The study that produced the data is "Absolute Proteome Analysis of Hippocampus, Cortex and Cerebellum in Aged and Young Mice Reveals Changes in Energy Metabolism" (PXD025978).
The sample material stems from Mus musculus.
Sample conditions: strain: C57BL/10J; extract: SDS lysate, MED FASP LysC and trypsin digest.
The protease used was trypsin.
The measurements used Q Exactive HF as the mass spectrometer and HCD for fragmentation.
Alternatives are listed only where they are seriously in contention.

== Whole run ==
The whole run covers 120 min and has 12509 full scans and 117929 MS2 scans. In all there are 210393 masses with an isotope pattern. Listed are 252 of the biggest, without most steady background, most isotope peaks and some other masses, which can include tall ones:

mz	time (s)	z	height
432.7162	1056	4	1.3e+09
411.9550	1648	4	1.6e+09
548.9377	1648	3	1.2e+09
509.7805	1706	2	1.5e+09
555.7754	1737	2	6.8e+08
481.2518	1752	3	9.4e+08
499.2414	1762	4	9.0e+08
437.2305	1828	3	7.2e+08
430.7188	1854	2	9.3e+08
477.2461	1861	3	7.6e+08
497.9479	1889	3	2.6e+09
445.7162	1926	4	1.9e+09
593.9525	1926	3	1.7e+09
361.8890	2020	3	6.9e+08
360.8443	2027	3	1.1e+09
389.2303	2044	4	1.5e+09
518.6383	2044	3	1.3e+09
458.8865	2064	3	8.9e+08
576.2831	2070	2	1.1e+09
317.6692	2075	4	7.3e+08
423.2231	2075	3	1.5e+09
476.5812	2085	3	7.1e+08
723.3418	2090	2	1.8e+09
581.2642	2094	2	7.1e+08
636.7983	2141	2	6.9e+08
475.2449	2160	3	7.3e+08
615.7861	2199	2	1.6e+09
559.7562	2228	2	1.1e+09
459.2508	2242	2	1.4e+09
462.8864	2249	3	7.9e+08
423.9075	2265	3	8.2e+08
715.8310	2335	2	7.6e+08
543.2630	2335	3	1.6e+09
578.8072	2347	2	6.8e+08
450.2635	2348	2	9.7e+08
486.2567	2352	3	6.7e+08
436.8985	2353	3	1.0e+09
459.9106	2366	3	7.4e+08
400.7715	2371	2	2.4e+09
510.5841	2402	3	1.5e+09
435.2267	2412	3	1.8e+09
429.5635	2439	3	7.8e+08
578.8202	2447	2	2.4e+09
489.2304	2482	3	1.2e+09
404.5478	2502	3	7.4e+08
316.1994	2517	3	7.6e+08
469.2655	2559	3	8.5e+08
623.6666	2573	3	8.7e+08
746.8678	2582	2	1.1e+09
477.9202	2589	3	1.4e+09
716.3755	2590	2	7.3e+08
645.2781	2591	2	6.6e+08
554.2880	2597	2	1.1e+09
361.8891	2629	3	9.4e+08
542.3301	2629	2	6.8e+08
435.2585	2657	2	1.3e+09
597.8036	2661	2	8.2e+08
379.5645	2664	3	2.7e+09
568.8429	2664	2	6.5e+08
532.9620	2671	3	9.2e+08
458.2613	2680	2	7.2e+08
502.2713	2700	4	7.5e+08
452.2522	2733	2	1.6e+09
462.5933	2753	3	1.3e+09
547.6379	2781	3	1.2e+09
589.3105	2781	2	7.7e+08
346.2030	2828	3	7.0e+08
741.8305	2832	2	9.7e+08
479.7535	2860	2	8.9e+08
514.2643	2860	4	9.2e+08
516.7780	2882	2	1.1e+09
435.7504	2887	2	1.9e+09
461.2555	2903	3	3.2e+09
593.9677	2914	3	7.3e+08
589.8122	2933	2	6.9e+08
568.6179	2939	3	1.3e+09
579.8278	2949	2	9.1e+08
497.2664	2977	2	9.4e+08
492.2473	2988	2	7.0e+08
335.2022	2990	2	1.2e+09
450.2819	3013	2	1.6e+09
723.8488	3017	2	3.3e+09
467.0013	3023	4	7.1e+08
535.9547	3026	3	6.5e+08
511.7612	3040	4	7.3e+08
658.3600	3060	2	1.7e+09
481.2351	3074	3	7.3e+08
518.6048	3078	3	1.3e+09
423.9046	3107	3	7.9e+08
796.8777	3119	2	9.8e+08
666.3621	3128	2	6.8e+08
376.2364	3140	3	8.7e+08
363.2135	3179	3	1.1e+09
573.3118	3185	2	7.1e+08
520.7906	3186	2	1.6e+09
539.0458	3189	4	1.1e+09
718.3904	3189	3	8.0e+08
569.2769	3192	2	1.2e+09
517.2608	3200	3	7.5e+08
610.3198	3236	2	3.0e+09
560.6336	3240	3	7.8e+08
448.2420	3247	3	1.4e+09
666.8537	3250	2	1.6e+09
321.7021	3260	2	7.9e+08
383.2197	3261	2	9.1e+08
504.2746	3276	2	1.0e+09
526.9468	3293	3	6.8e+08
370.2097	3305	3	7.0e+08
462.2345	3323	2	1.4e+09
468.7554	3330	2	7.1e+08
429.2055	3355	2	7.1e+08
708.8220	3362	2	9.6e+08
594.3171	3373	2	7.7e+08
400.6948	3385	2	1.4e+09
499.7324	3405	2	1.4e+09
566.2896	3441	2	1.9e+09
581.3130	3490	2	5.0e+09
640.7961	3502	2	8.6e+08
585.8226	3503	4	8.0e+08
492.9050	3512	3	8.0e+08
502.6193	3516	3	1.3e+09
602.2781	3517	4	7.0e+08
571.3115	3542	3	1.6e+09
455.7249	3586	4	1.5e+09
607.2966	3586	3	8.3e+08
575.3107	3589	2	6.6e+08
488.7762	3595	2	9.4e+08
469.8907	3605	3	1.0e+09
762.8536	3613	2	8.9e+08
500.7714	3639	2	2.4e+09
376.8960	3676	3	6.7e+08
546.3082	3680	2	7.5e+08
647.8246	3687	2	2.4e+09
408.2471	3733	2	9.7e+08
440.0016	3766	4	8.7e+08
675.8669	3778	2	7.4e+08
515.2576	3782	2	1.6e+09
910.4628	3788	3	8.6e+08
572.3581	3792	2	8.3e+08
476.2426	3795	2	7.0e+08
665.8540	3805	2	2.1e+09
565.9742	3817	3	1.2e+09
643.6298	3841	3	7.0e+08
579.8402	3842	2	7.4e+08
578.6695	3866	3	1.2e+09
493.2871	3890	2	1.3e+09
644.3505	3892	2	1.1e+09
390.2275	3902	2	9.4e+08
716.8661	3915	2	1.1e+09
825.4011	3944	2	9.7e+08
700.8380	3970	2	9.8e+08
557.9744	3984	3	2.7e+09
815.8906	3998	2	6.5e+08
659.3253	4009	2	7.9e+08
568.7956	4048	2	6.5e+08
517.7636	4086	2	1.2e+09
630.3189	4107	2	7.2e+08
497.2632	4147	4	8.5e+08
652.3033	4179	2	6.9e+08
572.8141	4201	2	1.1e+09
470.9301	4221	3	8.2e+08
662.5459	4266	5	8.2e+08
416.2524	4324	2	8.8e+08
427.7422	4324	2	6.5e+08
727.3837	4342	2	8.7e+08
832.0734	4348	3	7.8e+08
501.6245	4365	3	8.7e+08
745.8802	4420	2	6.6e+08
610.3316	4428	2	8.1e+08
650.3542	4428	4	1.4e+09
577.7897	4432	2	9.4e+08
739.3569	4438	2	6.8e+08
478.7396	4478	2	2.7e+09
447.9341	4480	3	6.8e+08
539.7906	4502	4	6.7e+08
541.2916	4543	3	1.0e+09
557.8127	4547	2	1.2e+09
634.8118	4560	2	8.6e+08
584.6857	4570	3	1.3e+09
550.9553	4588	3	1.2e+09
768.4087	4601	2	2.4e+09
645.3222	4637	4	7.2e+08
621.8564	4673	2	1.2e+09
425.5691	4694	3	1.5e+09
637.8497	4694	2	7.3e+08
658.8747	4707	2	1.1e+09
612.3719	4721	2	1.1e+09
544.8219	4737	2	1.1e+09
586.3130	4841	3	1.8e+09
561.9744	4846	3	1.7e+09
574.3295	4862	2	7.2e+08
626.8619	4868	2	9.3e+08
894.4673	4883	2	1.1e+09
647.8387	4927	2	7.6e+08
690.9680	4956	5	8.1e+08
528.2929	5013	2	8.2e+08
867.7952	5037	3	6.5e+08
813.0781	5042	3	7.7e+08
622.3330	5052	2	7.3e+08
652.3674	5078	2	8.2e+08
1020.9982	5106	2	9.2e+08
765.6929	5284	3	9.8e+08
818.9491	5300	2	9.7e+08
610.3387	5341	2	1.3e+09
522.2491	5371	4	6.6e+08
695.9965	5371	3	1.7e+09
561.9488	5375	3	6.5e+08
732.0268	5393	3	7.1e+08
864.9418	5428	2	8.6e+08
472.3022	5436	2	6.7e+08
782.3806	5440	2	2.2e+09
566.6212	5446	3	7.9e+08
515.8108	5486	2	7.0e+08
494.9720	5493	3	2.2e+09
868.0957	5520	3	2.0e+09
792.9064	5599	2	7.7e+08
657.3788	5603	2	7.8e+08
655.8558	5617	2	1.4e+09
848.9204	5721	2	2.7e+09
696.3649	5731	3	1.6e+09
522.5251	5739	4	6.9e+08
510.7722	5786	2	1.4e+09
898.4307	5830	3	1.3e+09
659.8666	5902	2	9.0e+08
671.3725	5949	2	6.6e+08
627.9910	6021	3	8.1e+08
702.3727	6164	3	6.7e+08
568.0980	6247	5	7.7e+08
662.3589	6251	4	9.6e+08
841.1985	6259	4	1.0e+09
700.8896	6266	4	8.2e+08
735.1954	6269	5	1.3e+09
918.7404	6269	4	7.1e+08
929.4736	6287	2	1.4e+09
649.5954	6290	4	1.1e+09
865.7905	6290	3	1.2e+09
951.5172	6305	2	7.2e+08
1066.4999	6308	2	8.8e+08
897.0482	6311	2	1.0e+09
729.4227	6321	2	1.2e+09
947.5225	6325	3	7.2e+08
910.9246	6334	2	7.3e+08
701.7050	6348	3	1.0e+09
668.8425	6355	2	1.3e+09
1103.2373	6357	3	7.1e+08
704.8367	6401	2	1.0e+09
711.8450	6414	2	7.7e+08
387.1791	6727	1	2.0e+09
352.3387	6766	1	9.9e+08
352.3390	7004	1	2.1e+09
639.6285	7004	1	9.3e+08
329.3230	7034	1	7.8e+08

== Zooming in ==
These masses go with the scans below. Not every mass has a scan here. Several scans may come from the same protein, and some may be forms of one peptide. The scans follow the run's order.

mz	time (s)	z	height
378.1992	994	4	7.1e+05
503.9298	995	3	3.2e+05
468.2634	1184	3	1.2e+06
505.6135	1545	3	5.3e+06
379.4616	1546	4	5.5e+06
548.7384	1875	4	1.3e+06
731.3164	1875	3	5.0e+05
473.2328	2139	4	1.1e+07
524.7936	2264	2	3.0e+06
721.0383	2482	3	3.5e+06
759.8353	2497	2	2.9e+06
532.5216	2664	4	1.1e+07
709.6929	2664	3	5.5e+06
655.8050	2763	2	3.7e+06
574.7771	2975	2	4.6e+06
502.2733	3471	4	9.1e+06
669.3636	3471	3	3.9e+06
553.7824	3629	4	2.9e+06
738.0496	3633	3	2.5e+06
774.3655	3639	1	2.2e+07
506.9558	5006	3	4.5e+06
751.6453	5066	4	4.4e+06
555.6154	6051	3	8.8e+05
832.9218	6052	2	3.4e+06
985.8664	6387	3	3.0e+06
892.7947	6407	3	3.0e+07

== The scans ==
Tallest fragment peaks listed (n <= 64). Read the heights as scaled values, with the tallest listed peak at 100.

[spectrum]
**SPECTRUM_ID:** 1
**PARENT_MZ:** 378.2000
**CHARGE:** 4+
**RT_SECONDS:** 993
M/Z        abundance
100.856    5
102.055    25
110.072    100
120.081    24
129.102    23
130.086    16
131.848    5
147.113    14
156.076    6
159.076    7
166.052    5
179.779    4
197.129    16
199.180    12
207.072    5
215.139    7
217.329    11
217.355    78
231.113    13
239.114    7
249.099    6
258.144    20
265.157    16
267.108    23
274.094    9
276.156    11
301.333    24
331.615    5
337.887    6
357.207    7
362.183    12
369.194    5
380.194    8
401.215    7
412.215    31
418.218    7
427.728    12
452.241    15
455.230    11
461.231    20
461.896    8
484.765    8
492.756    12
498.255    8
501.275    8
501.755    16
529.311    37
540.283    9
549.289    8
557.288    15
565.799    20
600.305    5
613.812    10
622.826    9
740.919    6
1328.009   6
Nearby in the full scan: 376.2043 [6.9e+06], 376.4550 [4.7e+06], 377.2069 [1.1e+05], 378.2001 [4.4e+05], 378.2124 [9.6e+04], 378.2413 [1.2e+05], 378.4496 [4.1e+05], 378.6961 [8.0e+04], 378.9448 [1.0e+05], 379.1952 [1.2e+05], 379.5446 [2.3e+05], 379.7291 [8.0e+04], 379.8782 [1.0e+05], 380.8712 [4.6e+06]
Potential peptides:
1. HELENLRARDEK: 85%
From: Anoctamin-10 (Ano10, Q8BH79)
Labelled peaks: y(1) (147.113); y(2) (276.156); y(8)++ (501.275); y(9)++ (565.799); b(2) (267.108); b(3) (380.194); b(10)+++ (412.215); b(11)+++ (455.230); y(1)-H2O (129.102); y(1)-NH3 (130.086); y(2)-H2O (258.144); y(5)-H2O (600.305); y(9)-NH3++ (557.288); b(2)-H2O (249.099); b(3)-H2O (362.183); a(2) (239.114); Imm-E (102.055); Imm-H (110.072)

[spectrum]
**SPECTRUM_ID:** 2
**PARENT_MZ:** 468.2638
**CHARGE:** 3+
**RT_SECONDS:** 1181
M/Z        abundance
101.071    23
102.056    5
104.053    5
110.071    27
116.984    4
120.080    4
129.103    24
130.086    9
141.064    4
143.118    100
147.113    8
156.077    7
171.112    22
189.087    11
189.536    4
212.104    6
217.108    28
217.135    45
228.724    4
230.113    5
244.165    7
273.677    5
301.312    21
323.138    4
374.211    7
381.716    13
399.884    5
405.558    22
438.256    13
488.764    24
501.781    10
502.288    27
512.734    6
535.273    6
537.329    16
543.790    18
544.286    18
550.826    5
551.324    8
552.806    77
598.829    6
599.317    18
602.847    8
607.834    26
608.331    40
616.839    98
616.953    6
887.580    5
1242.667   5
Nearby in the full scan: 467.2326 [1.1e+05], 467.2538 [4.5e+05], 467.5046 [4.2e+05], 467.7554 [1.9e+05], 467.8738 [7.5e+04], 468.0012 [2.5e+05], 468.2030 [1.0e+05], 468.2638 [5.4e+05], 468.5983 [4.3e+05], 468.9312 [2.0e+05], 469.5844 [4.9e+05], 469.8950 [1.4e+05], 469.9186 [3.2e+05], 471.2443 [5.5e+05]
Potential peptides:
1. GLQTQLSESRRK: 99%
From: Ecotropic viral integration site 5 like (Evi5l, H3BKQ3)
Labelled peaks: y(1) (147.113); y(4)++ (273.677); y(6)++ (381.716); y(7)++ (438.256); y(8)++ (502.288); y(9)++ (552.806); y(10)++ (616.839); b(2) (171.112); y(1)-H2O (129.103); y(1)-NH3 (130.086); y(10)-H2O++ (607.834); y(10)-NH3++ (608.331); a(2) (143.118); int. QT-H2O (212.104); int. QT (230.113); Imm-Q (101.071); Imm-E (102.056)

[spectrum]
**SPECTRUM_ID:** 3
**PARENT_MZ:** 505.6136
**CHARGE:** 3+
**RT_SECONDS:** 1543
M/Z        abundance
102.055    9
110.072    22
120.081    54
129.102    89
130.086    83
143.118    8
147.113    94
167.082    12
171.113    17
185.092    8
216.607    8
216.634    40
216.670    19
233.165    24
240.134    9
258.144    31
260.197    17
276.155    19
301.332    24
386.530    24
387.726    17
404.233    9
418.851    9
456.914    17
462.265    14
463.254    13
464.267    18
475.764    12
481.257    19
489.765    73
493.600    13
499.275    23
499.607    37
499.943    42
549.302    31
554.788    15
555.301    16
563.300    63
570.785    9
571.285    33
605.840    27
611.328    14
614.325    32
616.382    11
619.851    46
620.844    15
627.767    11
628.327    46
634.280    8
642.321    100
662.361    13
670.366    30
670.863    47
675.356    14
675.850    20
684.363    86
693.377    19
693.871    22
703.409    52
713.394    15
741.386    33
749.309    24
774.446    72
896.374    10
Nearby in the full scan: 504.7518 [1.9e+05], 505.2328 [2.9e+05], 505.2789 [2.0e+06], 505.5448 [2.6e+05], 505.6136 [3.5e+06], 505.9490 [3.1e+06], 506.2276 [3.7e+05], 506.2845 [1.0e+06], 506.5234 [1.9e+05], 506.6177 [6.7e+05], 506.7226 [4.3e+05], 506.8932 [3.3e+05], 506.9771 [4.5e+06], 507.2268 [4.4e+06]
Potential peptides:
1. VREGEAVASARELK: 99%
From: Ecotropic viral integration site 5 like (Evi5l, H3BKQ3)
Labelled peaks: y(1) (147.113); y(2) (260.197); y(5) (616.382); y(6) (703.409); y(7) (774.446); y(7)++ (387.726); b(5) (571.285); b(6) (642.321); b(7) (741.386); b(12)++ (628.327); y(1)-H2O (129.102); y(1)-NH3 (130.086); y(9)-NH3++ (464.267); b(2)-NH3++ (120.081); a(6) (614.325); a(7) (713.394); precursor-H2O+++ (499.607); precursor-NH3+++ (499.943); int. VAS-H2O (240.134); int. VAS (258.144); Imm-E (102.055)

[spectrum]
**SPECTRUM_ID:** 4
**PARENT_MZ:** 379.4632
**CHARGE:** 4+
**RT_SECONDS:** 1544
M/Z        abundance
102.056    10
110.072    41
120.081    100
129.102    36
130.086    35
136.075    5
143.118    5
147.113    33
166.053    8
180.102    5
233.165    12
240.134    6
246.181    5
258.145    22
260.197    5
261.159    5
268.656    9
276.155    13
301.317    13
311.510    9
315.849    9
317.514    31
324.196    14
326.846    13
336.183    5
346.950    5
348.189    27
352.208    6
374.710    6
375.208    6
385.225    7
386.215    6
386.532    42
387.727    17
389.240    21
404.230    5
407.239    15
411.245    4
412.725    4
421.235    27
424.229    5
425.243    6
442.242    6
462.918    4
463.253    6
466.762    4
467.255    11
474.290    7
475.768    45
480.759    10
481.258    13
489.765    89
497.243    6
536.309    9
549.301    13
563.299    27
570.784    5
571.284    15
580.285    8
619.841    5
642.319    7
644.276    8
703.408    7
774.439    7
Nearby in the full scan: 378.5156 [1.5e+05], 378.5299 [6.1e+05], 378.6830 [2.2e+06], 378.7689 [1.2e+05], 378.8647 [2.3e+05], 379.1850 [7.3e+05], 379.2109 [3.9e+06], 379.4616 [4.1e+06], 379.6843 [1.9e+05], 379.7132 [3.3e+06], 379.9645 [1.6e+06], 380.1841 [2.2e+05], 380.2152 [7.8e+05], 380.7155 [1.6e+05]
The same neutral mass as scan 3, in a different charge state and at about the same time. The peaks in common include that scan's b(5), b(6), y(1), y(2), y(6) and y(7)++.
Potential peptides:
1. VREGEAVASARELK: 99%
From: Ecotropic viral integration site 5 like (Evi5l, H3BKQ3)
Labelled peaks: y(1) (147.113); y(2) (260.197); y(3) (389.240); y(6) (703.408); y(6)++ (352.208); y(7)++ (387.727); b(4) (442.242); b(5) (571.284); b(6) (642.319); y(1)-H2O (129.102); y(1)-NH3 (130.086); b(2)-NH3++ (120.081); b(4)-H2O (424.229); precursor-NH3++++ (375.208); int. VAS-H2O (240.134); int. VAS (258.145); int. ASAR (386.215); Imm-E (102.056)

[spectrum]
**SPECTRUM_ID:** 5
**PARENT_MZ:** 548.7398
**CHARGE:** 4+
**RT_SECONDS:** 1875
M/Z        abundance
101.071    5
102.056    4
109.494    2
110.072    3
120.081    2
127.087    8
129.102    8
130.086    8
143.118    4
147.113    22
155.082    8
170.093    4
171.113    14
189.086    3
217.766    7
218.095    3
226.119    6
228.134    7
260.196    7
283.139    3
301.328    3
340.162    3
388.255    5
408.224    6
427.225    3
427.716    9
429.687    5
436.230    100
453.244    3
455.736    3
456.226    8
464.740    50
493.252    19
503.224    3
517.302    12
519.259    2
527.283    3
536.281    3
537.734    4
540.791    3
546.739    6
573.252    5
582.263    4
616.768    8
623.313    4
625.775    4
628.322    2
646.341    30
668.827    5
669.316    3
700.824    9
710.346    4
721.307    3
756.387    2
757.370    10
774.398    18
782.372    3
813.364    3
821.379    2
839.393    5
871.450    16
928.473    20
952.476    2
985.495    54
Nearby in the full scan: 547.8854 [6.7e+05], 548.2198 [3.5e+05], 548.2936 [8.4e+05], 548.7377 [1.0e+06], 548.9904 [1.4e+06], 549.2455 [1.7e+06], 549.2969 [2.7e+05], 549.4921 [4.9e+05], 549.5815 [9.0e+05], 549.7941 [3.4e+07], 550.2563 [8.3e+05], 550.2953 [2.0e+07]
Potential peptides:
1. RSSTSSDHFSASECSSQGGFK: 99%
From: Protocadherin 9 (Pcdh9, F8VPK8)
Labelled peaks: y(1) (147.113); y(4) (408.224); y(5) (536.281); y(6) (623.313); y(7) (710.346); y(8) (813.364); b(5) (519.259); b(7) (721.307); b(8)++ (429.687); b(9)++ (503.224); b(10)++ (546.739); b(11)++ (582.263); b(12)++ (625.775); y(1)-H2O (129.102); y(1)-NH3 (130.086); b(10)-H2O++ (537.734); b(11)-H2O++ (573.252); b(12)-H2O++ (616.768); Imm-Q (101.071); Imm-E (102.056); Imm-H (110.072); Imm-F (120.081)

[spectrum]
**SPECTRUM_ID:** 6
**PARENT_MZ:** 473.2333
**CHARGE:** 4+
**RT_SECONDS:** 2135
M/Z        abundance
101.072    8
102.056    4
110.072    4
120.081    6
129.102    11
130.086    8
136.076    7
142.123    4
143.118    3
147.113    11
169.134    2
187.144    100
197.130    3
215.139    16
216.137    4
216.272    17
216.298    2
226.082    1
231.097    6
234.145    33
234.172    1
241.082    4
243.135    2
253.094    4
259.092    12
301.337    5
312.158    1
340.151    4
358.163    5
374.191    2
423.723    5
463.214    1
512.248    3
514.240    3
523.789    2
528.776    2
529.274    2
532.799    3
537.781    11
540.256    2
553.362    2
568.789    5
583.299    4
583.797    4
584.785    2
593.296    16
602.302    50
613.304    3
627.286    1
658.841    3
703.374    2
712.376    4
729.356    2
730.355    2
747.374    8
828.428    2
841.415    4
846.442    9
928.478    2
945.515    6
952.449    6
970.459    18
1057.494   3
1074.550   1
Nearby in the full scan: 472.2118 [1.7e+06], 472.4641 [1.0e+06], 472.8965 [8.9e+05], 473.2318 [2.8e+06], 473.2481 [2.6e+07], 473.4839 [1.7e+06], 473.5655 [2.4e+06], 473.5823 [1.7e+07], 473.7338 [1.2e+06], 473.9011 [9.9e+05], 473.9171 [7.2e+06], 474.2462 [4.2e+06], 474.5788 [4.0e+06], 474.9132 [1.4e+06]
Potential peptides:
1. TPPHVVNTMPHTSAMNR: 45%
From: Forkhead box protein O1 (Foxo1, Q9WVH5), if the peptide is right
Labelled peaks: y(13)++ (729.356); b(8) (846.442); b(8)++ (423.723); b(10) (1074.550); b(10)++ (537.781); b(8)-H2O (828.428); b(10)-NH3 (1057.494); b(10)-H2O++ (528.776); Imm-H (110.072); b(10)-H2O++ M+1 (529.274)

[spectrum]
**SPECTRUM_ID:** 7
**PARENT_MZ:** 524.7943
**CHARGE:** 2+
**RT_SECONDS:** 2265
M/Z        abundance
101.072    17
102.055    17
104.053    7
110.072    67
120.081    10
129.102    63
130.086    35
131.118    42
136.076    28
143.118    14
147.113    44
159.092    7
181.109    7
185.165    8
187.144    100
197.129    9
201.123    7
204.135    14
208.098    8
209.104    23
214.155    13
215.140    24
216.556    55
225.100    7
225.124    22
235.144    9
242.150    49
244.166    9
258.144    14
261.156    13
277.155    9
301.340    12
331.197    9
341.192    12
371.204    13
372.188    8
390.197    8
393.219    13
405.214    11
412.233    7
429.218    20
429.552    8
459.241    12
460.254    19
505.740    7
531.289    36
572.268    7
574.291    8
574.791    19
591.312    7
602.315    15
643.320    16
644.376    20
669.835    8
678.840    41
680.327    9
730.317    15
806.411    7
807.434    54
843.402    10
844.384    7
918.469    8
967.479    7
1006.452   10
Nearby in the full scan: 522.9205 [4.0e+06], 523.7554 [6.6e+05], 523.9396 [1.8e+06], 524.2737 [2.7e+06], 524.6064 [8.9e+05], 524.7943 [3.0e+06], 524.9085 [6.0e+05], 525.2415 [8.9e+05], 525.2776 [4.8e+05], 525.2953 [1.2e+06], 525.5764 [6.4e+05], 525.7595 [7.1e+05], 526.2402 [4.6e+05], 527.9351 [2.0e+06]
Potential peptides:
1. LQYLAAQNK: 99%
From: Ecotropic viral integration site 5 like (Evi5l, H3BKQ3)
Labelled peaks: y(1) (147.113); y(2) (261.156); y(4) (460.254); y(5) (531.289); y(6) (644.376); y(7) (807.434); b(2) (242.150); b(3) (405.214); y(1)-H2O (129.102); y(1)-NH3 (130.086); y(3)-H2O (371.204); y(3)-NH3 (372.188); y(8)-NH3 (918.469); b(2)-NH3 (225.124); a(2) (214.155); Imm-Q (101.072); Imm-Y (136.076)

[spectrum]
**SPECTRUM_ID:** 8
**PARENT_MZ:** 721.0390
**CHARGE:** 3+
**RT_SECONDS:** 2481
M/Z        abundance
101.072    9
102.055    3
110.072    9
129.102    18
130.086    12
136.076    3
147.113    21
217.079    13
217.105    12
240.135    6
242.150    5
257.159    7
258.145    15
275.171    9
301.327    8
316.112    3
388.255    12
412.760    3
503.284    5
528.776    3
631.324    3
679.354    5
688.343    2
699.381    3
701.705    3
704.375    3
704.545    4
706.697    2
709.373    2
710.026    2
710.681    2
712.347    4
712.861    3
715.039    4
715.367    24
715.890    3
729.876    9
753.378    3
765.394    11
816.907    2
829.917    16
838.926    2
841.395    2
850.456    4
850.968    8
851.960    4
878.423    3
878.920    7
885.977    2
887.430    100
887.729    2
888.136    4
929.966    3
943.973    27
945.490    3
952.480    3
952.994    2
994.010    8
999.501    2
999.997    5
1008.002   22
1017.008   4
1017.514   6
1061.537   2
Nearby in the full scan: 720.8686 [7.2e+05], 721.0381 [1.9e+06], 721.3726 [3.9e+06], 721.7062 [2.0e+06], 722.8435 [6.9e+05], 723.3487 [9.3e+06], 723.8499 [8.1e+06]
Potential peptides:
1. RELAVVRQQCSSTAEDLQK: 90%
From: Ecotropic viral integration site 5 like (Evi5l, H3BKQ3)
Labelled peaks: y(1) (147.113); y(2) (275.171); y(3) (388.255); y(4) (503.284); b(7)++ (412.760); b(12)++ (679.354); b(13)++ (729.876); b(14)++ (765.394); b(15)++ (829.917); b(16)++ (887.430); b(17)++ (943.973); b(18)++ (1008.002); y(1)-H2O (129.102); y(1)-NH3 (130.086); y(2)-H2O (257.159); y(2)-NH3 (258.145); y(17)-NH3++ (929.966); b(16)-H2O++ (878.423); b(16)-NH3++ (878.920); precursor-H2O+++ (715.039); precursor-NH3+++ (715.367); int. LQ (242.150); int. AED (316.112); Imm-Q (101.072); Imm-E (102.055)

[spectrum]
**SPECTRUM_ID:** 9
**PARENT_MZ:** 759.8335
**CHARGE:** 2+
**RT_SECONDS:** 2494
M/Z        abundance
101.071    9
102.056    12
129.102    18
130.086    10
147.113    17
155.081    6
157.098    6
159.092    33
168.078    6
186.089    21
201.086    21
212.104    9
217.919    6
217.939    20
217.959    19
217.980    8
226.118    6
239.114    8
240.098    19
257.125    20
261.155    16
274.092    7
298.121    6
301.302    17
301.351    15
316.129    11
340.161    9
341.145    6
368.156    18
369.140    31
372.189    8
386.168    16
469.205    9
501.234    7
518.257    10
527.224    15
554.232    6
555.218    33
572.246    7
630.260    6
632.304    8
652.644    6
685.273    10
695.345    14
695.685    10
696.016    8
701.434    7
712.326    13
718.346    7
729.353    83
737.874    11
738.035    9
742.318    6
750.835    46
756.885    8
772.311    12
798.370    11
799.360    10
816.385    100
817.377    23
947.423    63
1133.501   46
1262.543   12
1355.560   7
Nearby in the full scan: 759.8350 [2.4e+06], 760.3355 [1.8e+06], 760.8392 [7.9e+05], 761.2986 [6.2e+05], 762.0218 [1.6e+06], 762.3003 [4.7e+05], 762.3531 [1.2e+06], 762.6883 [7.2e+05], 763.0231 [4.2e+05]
Potential peptides:
1. QGAEWMSPNQENK: 99%
From: Protocadherin 9 (Pcdh9, F8VPK8)
Labelled peaks: y(1) (147.113); y(2) (261.155); y(4) (518.257); y(5) (632.304); y(6) (729.353); y(7) (816.385); y(8) (947.423); y(9) (1133.501); y(10) (1262.543); b(2) (186.089); b(3) (257.125); b(4) (386.168); b(5) (572.246); y(1)-H2O (129.102); y(1)-NH3 (130.086); y(3)-H2O (372.189); y(4)-NH3 (501.234); y(6)-NH3 (712.326); y(7)-H2O (798.370); y(7)-NH3 (799.360); b(2)-H2O (168.078); b(3)-H2O (239.114); b(3)-NH3 (240.098); b(4)-H2O (368.156); b(4)-NH3 (369.140); b(5)-H2O (554.232); b(5)-NH3 (555.218); b(6)-H2O (685.273); b(7)-H2O (772.311); a(1) (101.071); precursor-H2O++ (750.835); int. AE (201.086); int. PN (212.104); int. EW-H2O (298.121); int. EW (316.129); int. PNQ (340.161); int. PNQE (469.205); Imm-E (102.056); Imm-W (159.092)

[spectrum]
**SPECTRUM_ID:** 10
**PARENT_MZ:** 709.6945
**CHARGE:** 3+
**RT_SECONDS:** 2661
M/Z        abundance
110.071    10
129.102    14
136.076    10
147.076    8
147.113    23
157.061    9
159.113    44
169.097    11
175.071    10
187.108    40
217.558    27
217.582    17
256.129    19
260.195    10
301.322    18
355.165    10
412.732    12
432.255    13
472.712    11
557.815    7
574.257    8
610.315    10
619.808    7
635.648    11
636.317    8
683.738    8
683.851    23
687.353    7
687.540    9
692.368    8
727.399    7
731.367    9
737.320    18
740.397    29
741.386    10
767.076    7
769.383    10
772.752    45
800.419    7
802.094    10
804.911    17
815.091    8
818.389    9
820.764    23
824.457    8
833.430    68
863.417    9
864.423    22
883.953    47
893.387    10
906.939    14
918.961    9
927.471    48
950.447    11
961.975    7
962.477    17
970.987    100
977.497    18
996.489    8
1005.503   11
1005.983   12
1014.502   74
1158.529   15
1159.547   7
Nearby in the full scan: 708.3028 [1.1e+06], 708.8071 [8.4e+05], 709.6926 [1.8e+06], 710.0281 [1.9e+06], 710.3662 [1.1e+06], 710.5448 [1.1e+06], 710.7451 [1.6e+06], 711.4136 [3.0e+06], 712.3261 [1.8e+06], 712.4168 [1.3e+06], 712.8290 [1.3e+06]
Potential peptides:
1. VSSSTGEIFTTSNRIDREK: 99%
From: Protocadherin 9 (Pcdh9, F8VPK8)
Labelled peaks: y(1) (147.113); y(3) (432.255); y(11)++ (683.851); y(12)++ (740.397); y(14)++ (833.430); y(15)++ (883.953); y(16)++ (927.471); y(17)++ (970.987); y(18)++ (1014.502); b(2) (187.108); y(1)-H2O (129.102); y(16)-NH3++ (918.961); y(17)-H2O++ (961.975); y(17)-NH3++ (962.477); y(18)-H2O++ (1005.503); y(18)-NH3++ (1005.983); b(2)-H2O (169.097); b(3)-H2O (256.129); a(2) (159.113); int. SS-CO (147.076); int. SS-H2O (157.061); int. SS (175.071)

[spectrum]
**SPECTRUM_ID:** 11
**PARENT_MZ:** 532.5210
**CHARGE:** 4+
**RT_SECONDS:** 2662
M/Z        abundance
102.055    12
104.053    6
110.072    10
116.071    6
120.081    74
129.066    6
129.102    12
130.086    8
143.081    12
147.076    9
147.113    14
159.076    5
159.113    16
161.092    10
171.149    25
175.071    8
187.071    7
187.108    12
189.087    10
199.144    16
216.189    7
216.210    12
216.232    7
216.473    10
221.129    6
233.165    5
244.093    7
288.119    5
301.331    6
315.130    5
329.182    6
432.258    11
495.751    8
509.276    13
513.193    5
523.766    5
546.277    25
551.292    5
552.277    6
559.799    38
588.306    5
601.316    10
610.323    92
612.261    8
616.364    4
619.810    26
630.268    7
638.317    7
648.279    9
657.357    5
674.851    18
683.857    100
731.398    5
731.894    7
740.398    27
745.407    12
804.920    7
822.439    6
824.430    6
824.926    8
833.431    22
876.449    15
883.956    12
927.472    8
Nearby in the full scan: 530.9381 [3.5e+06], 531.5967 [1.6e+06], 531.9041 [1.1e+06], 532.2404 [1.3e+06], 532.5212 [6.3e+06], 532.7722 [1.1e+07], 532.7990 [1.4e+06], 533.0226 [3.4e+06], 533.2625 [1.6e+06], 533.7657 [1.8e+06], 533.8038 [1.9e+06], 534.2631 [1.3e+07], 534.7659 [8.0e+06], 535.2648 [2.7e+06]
Same neutral mass as scan 10, in a different charge state and at about the same time. The peaks in common include scan 10's b(2), y(1), y(3), y(11)++, y(12)++, y(14)++, y(15)++ and y(16)++.
Potential peptides:
1. VSSSTGEIFTTSNRIDREK: 99%
From: Protocadherin 9 (Pcdh9, F8VPK8)
Labelled peaks: y(1) (147.113); y(3) (432.258); y(8)++ (509.276); y(9)++ (559.799); y(10)++ (610.323); y(11)++ (683.857); y(12)++ (740.398); y(13)++ (804.920); y(14)++ (833.431); y(15)++ (883.956); y(16)++ (927.472); b(2) (187.108); b(7) (648.279); y(1)-H2O (129.102); y(1)-NH3 (130.086); y(10)-H2O++ (601.316); y(11)-H2O++ (674.851); y(12)-H2O++ (731.398); y(14)-H2O++ (824.430); b(7)-H2O (630.268); a(2) (159.113); int. SS-CO (147.076); int. TG (159.076); int. ST-CO (161.092); int. SS (175.071); int. GE (187.071); int. ST (189.087); int. TGE (288.119); Imm-E (102.055); Imm-F (120.081); y(12)-H2O++ M+1 (731.894); y(14)-H2O++ M+1 (824.926)

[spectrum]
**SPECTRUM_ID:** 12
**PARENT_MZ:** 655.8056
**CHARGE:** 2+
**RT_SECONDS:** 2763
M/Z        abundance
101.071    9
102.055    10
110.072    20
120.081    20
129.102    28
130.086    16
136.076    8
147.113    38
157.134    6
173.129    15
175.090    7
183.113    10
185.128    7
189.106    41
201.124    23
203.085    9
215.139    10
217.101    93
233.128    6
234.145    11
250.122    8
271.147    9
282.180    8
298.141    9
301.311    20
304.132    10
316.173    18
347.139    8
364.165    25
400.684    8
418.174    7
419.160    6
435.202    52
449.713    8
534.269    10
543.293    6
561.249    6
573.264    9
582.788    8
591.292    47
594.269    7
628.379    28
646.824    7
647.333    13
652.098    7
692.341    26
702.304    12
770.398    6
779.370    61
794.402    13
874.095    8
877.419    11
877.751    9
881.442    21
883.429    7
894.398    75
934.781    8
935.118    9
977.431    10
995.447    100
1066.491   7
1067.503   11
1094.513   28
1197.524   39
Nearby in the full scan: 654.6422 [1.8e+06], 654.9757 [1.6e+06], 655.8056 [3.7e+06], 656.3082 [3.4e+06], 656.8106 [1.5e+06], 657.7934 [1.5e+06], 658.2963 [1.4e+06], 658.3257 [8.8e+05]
Potential peptides:
1. ICVTDSTGVANCK: 99%
From: Claudin-10 (Cldn10, Q9Z0S6)
Labelled peaks: y(1) (147.113); y(2) (250.122); y(3) (364.165); y(4) (435.202); y(5) (534.269); y(6) (591.292); y(7) (692.341); y(8) (779.370); y(9) (894.398); y(10) (995.447); y(11) (1094.513); y(12) (1197.524); b(2) (217.101); b(3) (316.173); y(1)-H2O (129.102); y(1)-NH3 (130.086); y(3)-NH3 (347.139); y(4)-NH3 (418.174); y(10)-H2O (977.431); a(2) (189.106); int. VT-CO (173.129); int. CV-CO (175.090); int. VT-H2O (183.113); int. VT (201.124); int. CV (203.085); int. CVT (304.132); int. CVTD (419.160)

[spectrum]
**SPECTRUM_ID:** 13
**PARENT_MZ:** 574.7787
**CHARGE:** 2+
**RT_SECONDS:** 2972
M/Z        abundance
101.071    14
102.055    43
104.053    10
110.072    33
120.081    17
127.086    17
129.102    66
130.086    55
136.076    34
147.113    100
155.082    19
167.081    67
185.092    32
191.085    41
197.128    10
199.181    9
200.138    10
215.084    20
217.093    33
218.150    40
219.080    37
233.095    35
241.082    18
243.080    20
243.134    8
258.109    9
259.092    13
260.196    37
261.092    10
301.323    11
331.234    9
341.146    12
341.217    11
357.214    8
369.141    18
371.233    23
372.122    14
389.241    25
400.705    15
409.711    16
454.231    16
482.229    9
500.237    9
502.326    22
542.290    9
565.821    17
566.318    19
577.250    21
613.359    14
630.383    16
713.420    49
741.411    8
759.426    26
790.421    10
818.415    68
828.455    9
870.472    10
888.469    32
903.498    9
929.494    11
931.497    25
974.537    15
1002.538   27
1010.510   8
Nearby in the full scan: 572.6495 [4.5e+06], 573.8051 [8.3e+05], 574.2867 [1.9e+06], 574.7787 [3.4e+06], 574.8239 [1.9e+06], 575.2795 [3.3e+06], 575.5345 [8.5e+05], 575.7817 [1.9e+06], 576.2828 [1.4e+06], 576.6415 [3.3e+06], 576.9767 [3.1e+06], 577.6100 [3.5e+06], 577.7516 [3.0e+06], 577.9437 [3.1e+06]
Potential peptides:
1. EMEEQIEIK: 99%
From: Ecotropic viral integration site 5 like (Evi5l, H3BKQ3)
Labelled peaks: y(1) (147.113); y(2) (260.196); y(3) (389.241); y(4) (502.326); y(5) (630.383); y(6) (759.426); y(7) (888.469); b(2) (261.092); y(1)-H2O (129.102); y(1)-NH3 (130.086); y(3)-H2O (371.233); y(5)-NH3 (613.359); y(6)-H2O (741.411); b(2)-H2O (243.080); b(3)-H2O (372.122); a(1) (102.055); a(2) (233.095); int. EEQI (500.237); Imm-Q (101.071); Imm-M (104.053)

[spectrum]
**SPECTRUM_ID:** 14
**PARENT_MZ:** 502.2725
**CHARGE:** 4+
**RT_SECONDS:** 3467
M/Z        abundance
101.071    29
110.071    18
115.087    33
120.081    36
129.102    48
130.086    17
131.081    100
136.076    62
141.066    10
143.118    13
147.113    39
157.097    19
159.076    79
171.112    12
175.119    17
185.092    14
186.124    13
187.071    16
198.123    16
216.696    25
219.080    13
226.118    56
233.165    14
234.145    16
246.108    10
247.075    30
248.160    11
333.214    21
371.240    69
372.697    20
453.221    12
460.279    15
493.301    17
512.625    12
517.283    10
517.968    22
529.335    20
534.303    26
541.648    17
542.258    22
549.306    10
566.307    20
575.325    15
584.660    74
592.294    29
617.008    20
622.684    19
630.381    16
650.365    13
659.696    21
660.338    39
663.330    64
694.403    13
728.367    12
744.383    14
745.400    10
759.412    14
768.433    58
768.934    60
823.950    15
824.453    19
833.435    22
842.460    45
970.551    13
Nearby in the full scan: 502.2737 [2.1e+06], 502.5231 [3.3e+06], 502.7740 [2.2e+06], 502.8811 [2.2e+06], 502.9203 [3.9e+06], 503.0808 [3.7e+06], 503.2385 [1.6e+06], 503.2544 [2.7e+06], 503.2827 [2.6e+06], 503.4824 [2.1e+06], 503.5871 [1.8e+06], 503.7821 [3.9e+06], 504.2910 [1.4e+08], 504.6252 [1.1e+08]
Potential peptides:
1. SASPQPAFHLKPDTPVSVK: 99%
From: Protocadherin 9 (Pcdh9, F8VPK8)
Labelled peaks: y(1) (147.113); y(3) (333.214); y(5) (529.335); y(6) (630.381); y(8) (842.460); y(9) (970.551); y(14)++ (768.433); y(14)+++ (512.625); b(2) (159.076); b(3) (246.108); y(1)-H2O (129.102); y(1)-NH3 (130.086); y(8)-H2O (824.453); y(15)-NH3++ (823.950); b(2)-H2O (141.066); b(9)-H2O++ (453.221); a(2) (131.081); int. PAFHL (566.307); int. PAFHLK (694.403); Imm-Q (101.071); Imm-H (110.071); Imm-F (120.081); y(14)++ M+1 (768.934)

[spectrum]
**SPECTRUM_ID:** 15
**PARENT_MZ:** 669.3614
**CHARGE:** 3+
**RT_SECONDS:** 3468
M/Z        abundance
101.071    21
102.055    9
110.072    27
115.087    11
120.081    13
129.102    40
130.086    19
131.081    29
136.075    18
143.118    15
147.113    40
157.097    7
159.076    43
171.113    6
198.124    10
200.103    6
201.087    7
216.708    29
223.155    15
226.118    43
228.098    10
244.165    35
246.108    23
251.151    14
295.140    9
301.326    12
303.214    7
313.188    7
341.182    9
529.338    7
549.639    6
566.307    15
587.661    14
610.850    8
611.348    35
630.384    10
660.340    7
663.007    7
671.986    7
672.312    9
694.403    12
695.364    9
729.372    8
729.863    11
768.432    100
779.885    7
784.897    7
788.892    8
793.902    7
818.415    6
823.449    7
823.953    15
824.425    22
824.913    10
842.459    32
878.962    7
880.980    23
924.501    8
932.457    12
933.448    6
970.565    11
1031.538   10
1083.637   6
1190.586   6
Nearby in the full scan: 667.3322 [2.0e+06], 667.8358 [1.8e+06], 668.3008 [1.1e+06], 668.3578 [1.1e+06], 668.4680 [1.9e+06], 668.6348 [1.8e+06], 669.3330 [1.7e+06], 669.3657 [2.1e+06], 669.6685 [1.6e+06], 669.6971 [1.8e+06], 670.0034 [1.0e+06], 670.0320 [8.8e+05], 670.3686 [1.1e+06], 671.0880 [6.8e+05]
The same neutral mass as scan 14, at another charge and at about the same time. Recurring here: scan 14's b(2), b(3), y(1), y(5), y(6), y(8), y(9) and y(14)++.
Potential peptides:
1. SASPQPAFHLKPDTPVSVK: 99%
From: Protocadherin 9 (Pcdh9, F8VPK8)
Labelled peaks: y(1) (147.113); y(5) (529.338); y(6) (630.384); y(8) (842.459); y(9) (970.565); y(10) (1083.637); y(11)++ (610.850); y(14)++ (768.432); y(16)++ (880.980); y(16)+++ (587.661); y(17)++ (924.501); b(2) (159.076); b(3) (246.108); y(1)-H2O (129.102); y(1)-NH3 (130.086); y(15)-H2O++ (823.449); y(15)-NH3++ (823.953); b(3)-H2O (228.098); a(2) (131.081); int. PQ-CO (198.124); int. HL-CO (223.155); int. PQ (226.118); int. HL (251.151); int. KPD (341.182); int. PAFHL (566.307); int. PAFHLK (694.403); Imm-Q (101.071); Imm-H (110.072); Imm-F (120.081)

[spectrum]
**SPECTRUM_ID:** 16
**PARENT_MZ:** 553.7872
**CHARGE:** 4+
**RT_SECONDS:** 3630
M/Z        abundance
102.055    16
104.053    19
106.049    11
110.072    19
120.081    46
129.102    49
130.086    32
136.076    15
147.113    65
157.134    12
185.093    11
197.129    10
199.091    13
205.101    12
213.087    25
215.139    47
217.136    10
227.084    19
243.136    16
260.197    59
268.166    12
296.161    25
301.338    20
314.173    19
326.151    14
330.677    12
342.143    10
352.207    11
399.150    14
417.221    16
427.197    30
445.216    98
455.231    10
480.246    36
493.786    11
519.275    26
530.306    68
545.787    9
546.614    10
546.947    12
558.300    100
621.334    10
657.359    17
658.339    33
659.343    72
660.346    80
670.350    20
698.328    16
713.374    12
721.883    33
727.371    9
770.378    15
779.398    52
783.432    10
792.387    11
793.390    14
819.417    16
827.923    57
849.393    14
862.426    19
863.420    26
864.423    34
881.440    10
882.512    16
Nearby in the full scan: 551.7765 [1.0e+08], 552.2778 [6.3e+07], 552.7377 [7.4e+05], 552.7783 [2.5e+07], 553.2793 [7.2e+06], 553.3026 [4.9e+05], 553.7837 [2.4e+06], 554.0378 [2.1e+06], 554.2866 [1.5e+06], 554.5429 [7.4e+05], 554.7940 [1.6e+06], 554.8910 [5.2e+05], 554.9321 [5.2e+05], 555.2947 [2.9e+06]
Potential peptides:
1. RNSSLPDENNVARLQEELK: 99%
From: Ecotropic viral integration site 5 like (Evi5l, H3BKQ3)
Labelled peaks: y(1) (147.113); y(2) (260.197); y(8)++ (493.786); y(11)++ (657.359); y(12)++ (721.883); y(13)++ (779.398); y(14)++ (827.923); b(4) (445.216); b(5) (558.300); b(7) (770.378); y(1)-H2O (129.102); y(1)-NH3 (130.086); y(12)-NH3++ (713.374); y(14)-NH3++ (819.417); a(4) (417.221); a(5) (530.306); Imm-E (102.055)

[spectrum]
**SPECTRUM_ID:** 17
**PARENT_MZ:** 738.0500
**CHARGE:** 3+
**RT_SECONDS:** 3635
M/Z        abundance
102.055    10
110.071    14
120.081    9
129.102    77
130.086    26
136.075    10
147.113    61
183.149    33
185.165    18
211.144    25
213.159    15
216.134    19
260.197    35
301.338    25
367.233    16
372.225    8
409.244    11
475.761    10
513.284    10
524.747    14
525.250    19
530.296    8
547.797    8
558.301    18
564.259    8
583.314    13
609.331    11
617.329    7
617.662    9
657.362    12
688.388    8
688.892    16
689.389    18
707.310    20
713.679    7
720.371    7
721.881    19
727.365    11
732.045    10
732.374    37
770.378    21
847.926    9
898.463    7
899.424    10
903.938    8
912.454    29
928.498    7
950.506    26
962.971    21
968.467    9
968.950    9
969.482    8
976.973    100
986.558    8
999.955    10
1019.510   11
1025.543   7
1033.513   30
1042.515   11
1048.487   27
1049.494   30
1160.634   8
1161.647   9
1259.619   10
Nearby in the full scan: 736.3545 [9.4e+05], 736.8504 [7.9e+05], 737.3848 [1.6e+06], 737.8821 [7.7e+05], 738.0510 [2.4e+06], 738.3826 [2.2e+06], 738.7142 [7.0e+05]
Same neutral mass as scan 16, in a different charge state and at about the same time. Shared peaks include that scan's b(5), b(7), y(1), y(2), y(11)++ and y(12)++.
Potential peptides:
1. RNSSLPDENNVARLQEELK: 99%
From: Ecotropic viral integration site 5 like (Evi5l, H3BKQ3)
Labelled peaks: y(1) (147.113); y(2) (260.197); y(8) (986.558); y(11)++ (657.362); y(12)++ (721.881); b(5) (558.301); b(7) (770.378); b(8) (899.424); b(10)++ (564.259); b(13)++ (727.365); b(15)++ (847.926); b(16)++ (912.454); b(17)++ (976.973); b(18)++ (1033.513); y(1)-H2O (129.102); y(1)-NH3 (130.086); y(17)-NH3++ (962.971); y(18)-H2O++ (1019.510); b(16)-NH3++ (903.938); b(17)-NH3++ (968.467); precursor-H2O+++ (732.045); precursor-NH3+++ (732.374); int. LP-CO (183.149); int. LP (211.144); Imm-E (102.055)

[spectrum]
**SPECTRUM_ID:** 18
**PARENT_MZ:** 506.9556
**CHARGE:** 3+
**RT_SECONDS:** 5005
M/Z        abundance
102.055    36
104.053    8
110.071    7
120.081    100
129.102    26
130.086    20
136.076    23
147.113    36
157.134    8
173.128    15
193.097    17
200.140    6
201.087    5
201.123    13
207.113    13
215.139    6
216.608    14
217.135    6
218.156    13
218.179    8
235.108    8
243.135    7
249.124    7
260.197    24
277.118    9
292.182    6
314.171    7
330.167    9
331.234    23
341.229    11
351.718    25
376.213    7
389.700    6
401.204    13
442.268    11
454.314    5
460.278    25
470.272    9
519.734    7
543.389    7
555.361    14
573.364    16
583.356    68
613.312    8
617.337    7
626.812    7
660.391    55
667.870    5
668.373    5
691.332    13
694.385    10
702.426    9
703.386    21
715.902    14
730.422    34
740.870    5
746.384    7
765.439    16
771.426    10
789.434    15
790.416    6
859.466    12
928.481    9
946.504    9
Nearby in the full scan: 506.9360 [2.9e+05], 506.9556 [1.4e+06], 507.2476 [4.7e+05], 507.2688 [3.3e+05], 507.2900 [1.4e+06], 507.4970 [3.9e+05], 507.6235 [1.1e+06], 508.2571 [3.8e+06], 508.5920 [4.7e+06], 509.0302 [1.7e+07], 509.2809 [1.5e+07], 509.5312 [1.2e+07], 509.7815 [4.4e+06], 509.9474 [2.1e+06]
Potential peptides:
1. LARLEFESLEALK: 99%
From: Anoctamin-10 (Ano10, Q8BH79)
Labelled peaks: y(1) (147.113); y(2) (260.197); y(3) (331.234); y(4) (460.278); y(5) (573.364); y(6) (660.391); y(7) (789.434); y(11)++ (667.870); y(12)++ (703.386); b(3) (341.229); b(4) (454.314); b(5) (583.356); b(5)++ (292.182); b(6) (730.422); b(7) (859.466); b(8) (946.504); y(1)-H2O (129.102); y(1)-NH3 (130.086); y(4)-H2O (442.268); y(7)-H2O (771.426); y(12)-H2O++ (694.385); b(8)-H2O (928.481); a(2) (157.134); a(5) (555.361); a(6) (702.426); int. SL-CO (173.128); int. EA (201.087); int. SL (201.123); int. LE-CO (215.139); int. LE (243.135); int. EF-CO (249.124); int. EF (277.118); int. LEA (314.171); int. ESL (330.167); int. SLEA (401.204); int. ARLE (470.272); Imm-E (102.055); Imm-F (120.081); y(11)++ M+1 (668.373)

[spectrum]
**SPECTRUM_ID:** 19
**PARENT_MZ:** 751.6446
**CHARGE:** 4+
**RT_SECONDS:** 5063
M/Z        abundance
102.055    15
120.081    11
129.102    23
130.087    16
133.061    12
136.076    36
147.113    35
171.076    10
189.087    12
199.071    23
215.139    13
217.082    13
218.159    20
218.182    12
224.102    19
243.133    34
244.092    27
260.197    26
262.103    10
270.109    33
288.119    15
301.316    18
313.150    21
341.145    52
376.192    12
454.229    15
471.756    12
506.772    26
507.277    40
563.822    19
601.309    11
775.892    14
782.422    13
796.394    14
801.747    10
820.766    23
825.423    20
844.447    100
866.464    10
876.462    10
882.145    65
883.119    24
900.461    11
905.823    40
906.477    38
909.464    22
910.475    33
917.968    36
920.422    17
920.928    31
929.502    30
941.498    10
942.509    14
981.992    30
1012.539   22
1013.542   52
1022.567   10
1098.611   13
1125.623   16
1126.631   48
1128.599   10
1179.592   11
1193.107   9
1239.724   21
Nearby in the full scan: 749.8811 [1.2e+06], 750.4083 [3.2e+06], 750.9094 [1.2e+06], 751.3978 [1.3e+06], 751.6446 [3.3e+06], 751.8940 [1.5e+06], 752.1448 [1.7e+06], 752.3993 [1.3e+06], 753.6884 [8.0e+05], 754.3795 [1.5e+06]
Potential peptides:
1. ESAALADRLIQGQVTRAQEAEENYVIK isolated at M+1: 90%
From: Ecotropic viral integration site 5 like (Evi5l, H3BKQ3)
Labelled peaks: y(1) (147.113); y(2) (260.197); y(13)++ (775.892); y(14)++ (825.423); y(16)++ (917.968); y(17)++ (981.992); y(20)+++ (782.422); y(21)+++ (820.766); y(22)+++ (844.447); y(23)+++ (882.145); y(24)+++ (905.823); y(25)+++ (929.502); b(2) (217.082); b(3) (288.119); y(1)-H2O (129.102); y(1)-NH3 (130.087); b(2)-H2O (199.071); b(3)-H2O (270.109); b(4)-H2O (341.145); b(5)-H2O (454.229); b(8)-H2O (796.394); b(9)-H2O (909.464); b(9)-NH3 (910.475); b(10)-H2O (1022.567); a(1) (102.055); a(2) (189.087); int. EN (244.092); Imm-Y (136.076)

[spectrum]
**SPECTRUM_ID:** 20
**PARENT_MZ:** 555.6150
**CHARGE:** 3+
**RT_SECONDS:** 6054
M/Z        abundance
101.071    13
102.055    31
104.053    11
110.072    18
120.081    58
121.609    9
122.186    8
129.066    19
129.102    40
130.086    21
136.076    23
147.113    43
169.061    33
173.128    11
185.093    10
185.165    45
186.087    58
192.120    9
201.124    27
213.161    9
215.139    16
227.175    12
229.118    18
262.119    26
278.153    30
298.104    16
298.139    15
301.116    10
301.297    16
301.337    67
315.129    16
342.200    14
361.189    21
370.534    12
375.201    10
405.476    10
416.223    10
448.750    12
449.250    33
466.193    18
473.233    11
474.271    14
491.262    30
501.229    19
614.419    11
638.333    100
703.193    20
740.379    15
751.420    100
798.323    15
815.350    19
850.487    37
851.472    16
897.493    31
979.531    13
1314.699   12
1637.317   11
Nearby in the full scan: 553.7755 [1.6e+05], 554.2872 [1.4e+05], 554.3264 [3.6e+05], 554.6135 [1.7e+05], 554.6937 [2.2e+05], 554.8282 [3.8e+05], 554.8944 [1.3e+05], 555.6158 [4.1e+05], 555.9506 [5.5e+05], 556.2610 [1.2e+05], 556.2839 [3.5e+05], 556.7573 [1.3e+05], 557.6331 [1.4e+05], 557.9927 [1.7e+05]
Potential peptides:
1. GQDSLGQEVLFNVMK: 99%
From: Ecotropic viral integration site 5 like (Evi5l, H3BKQ3)
Labelled peaks: y(1) (147.113); y(2) (278.153); y(4) (491.262); y(5) (638.333); y(6) (751.420); y(7) (850.487); y(8) (979.531); y(13)++ (740.379); b(2) (186.087); b(3) (301.116); b(5) (501.229); b(8) (815.350); y(1)-H2O (129.102); y(1)-NH3 (130.086); b(2)-NH3 (169.061); b(8)-NH3 (798.323); a(5) (473.233); int. SL-CO (173.128); int. VL-CO (185.165); int. SL (201.124); int. VL (213.161); int. EV (229.118); int. FN (262.119); int. GQE (315.129); int. EVL (342.200); int. FNV (361.189); int. LFN (375.201); int. VLFN (474.271); Imm-Q (101.071); Imm-E (102.055); Imm-M (104.053); Imm-F (120.081)

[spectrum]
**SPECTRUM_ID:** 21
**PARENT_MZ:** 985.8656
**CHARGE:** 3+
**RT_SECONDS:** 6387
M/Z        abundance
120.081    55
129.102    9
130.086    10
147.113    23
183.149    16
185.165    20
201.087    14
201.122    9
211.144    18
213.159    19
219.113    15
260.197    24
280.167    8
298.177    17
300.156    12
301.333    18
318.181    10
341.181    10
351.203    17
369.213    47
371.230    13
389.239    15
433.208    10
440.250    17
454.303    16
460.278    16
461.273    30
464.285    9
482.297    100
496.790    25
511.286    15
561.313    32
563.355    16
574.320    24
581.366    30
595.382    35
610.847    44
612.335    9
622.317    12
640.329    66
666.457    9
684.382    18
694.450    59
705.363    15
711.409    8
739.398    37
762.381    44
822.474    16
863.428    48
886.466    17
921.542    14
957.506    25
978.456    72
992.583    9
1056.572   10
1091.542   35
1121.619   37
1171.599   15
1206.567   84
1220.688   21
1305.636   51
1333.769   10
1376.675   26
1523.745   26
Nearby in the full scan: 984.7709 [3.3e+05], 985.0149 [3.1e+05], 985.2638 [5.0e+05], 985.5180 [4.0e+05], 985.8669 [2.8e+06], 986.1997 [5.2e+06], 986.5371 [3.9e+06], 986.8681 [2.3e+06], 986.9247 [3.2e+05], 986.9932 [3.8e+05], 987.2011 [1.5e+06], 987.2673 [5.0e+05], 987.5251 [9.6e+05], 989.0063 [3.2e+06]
Potential peptides:
1. LVPLSAIPGSVVAEVFAVDIDTGMNAELK: 99%
From: Protocadherin 9 (Pcdh9, F8VPK8)
Labelled peaks: y(1) (147.113); y(2) (260.197); y(3) (389.239); y(4) (460.278); y(5) (574.320); y(6) (705.363); y(7) (762.381); y(8) (863.428); y(9) (978.456); y(10) (1091.542); y(11) (1206.567); y(12) (1305.636); y(13) (1376.675); y(14) (1523.745); b(2) (213.159); b(6) (581.366); b(7) (694.450); b(14) (1333.769); y(1)-H2O (129.102); y(1)-NH3 (130.086); y(3)-H2O (371.230); b(6)-H2O (563.355); a(2) (185.165); a(7) (666.457); int. PL-CO (183.149); int. AE (201.087); int. LS (201.122); int. PL (211.144); int. FA (219.113); int. PLS-H2O (280.167); int. PLS (298.177); int. VAE (300.156); int. VFA (318.181); int. PGSV (341.181); int. PLSA (369.213); int. FAVD (433.208); int. PGSVV (440.250); int. PLSAI (482.297); int. PGSVVA (511.286); Imm-F (120.081)

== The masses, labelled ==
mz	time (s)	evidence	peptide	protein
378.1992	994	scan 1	HELENLRARDEK	Ano10
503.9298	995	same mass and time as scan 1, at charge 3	HELENLRARDEK	Ano10
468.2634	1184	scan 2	GLQTQLSESRRK	Evi5l
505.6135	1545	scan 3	VREGEAVASARELK	Evi5l
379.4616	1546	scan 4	VREGEAVASARELK	Evi5l
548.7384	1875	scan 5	RSSTSSDHFSASECSSQGGFK	Pcdh9
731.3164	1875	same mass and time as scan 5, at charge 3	RSSTSSDHFSASECSSQGGFK	Pcdh9
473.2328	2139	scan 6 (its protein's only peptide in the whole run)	TPPHVVNTMPHTSAMNR (only a guess)	Foxo1, if the peptide is right (rests on one peptide)
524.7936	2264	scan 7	LQYLAAQNK	Evi5l
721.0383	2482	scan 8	RELAVVRQQCSSTAEDLQK	Evi5l
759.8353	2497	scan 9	QGAEWMSPNQENK	Pcdh9
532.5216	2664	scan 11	VSSSTGEIFTTSNRIDREK	Pcdh9
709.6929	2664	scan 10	VSSSTGEIFTTSNRIDREK	Pcdh9
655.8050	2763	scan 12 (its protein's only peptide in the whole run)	ICVTDSTGVANCK	Cldn10 (rests on one peptide)
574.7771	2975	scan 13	EMEEQIEIK	Evi5l
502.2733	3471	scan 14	SASPQPAFHLKPDTPVSVK	Pcdh9
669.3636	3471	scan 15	SASPQPAFHLKPDTPVSVK	Pcdh9
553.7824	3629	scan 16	RNSSLPDENNVARLQEELK	Evi5l
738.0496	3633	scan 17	RNSSLPDENNVARLQEELK	Evi5l
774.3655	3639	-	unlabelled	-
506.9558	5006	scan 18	LARLEFESLEALK	Ano10
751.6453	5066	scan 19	ESAALADRLIQGQVTRAQEAEENYVIK isolated at M+1	Evi5l
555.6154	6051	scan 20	GQDSLGQEVLFNVMK	Evi5l
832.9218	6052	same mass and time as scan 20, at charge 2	GQDSLGQEVLFNVMK	Evi5l
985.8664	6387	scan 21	LVPLSAIPGSVVAEVFAVDIDTGMNAELK	Pcdh9
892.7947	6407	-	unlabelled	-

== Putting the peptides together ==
- Scans 1 and 18: 2 peptides of Anoctamin-10 (Ano10, Q8BH79). These scans cover residues 130-141 and 624-636 of its 659 residues.
- Scans 2, 3, 4, 7, 8, 13, 16, 17, 19 and 20: 8 peptides of Ecotropic viral integration site 5 like (Evi5l, H3BKQ3). These scans cover residues 170-184, 374-382, 401-446, 502-520, 524-537 and 622-642 of its 808 residues.
- Scans 5, 9, 10, 11, 14, 15 and 21: 5 peptides of Protocadherin 9 (Pcdh9, F8VPK8). These scans cover residues 78-96, 686-714, 852-864, 941-959 and 983-1003 of its 1237 residues.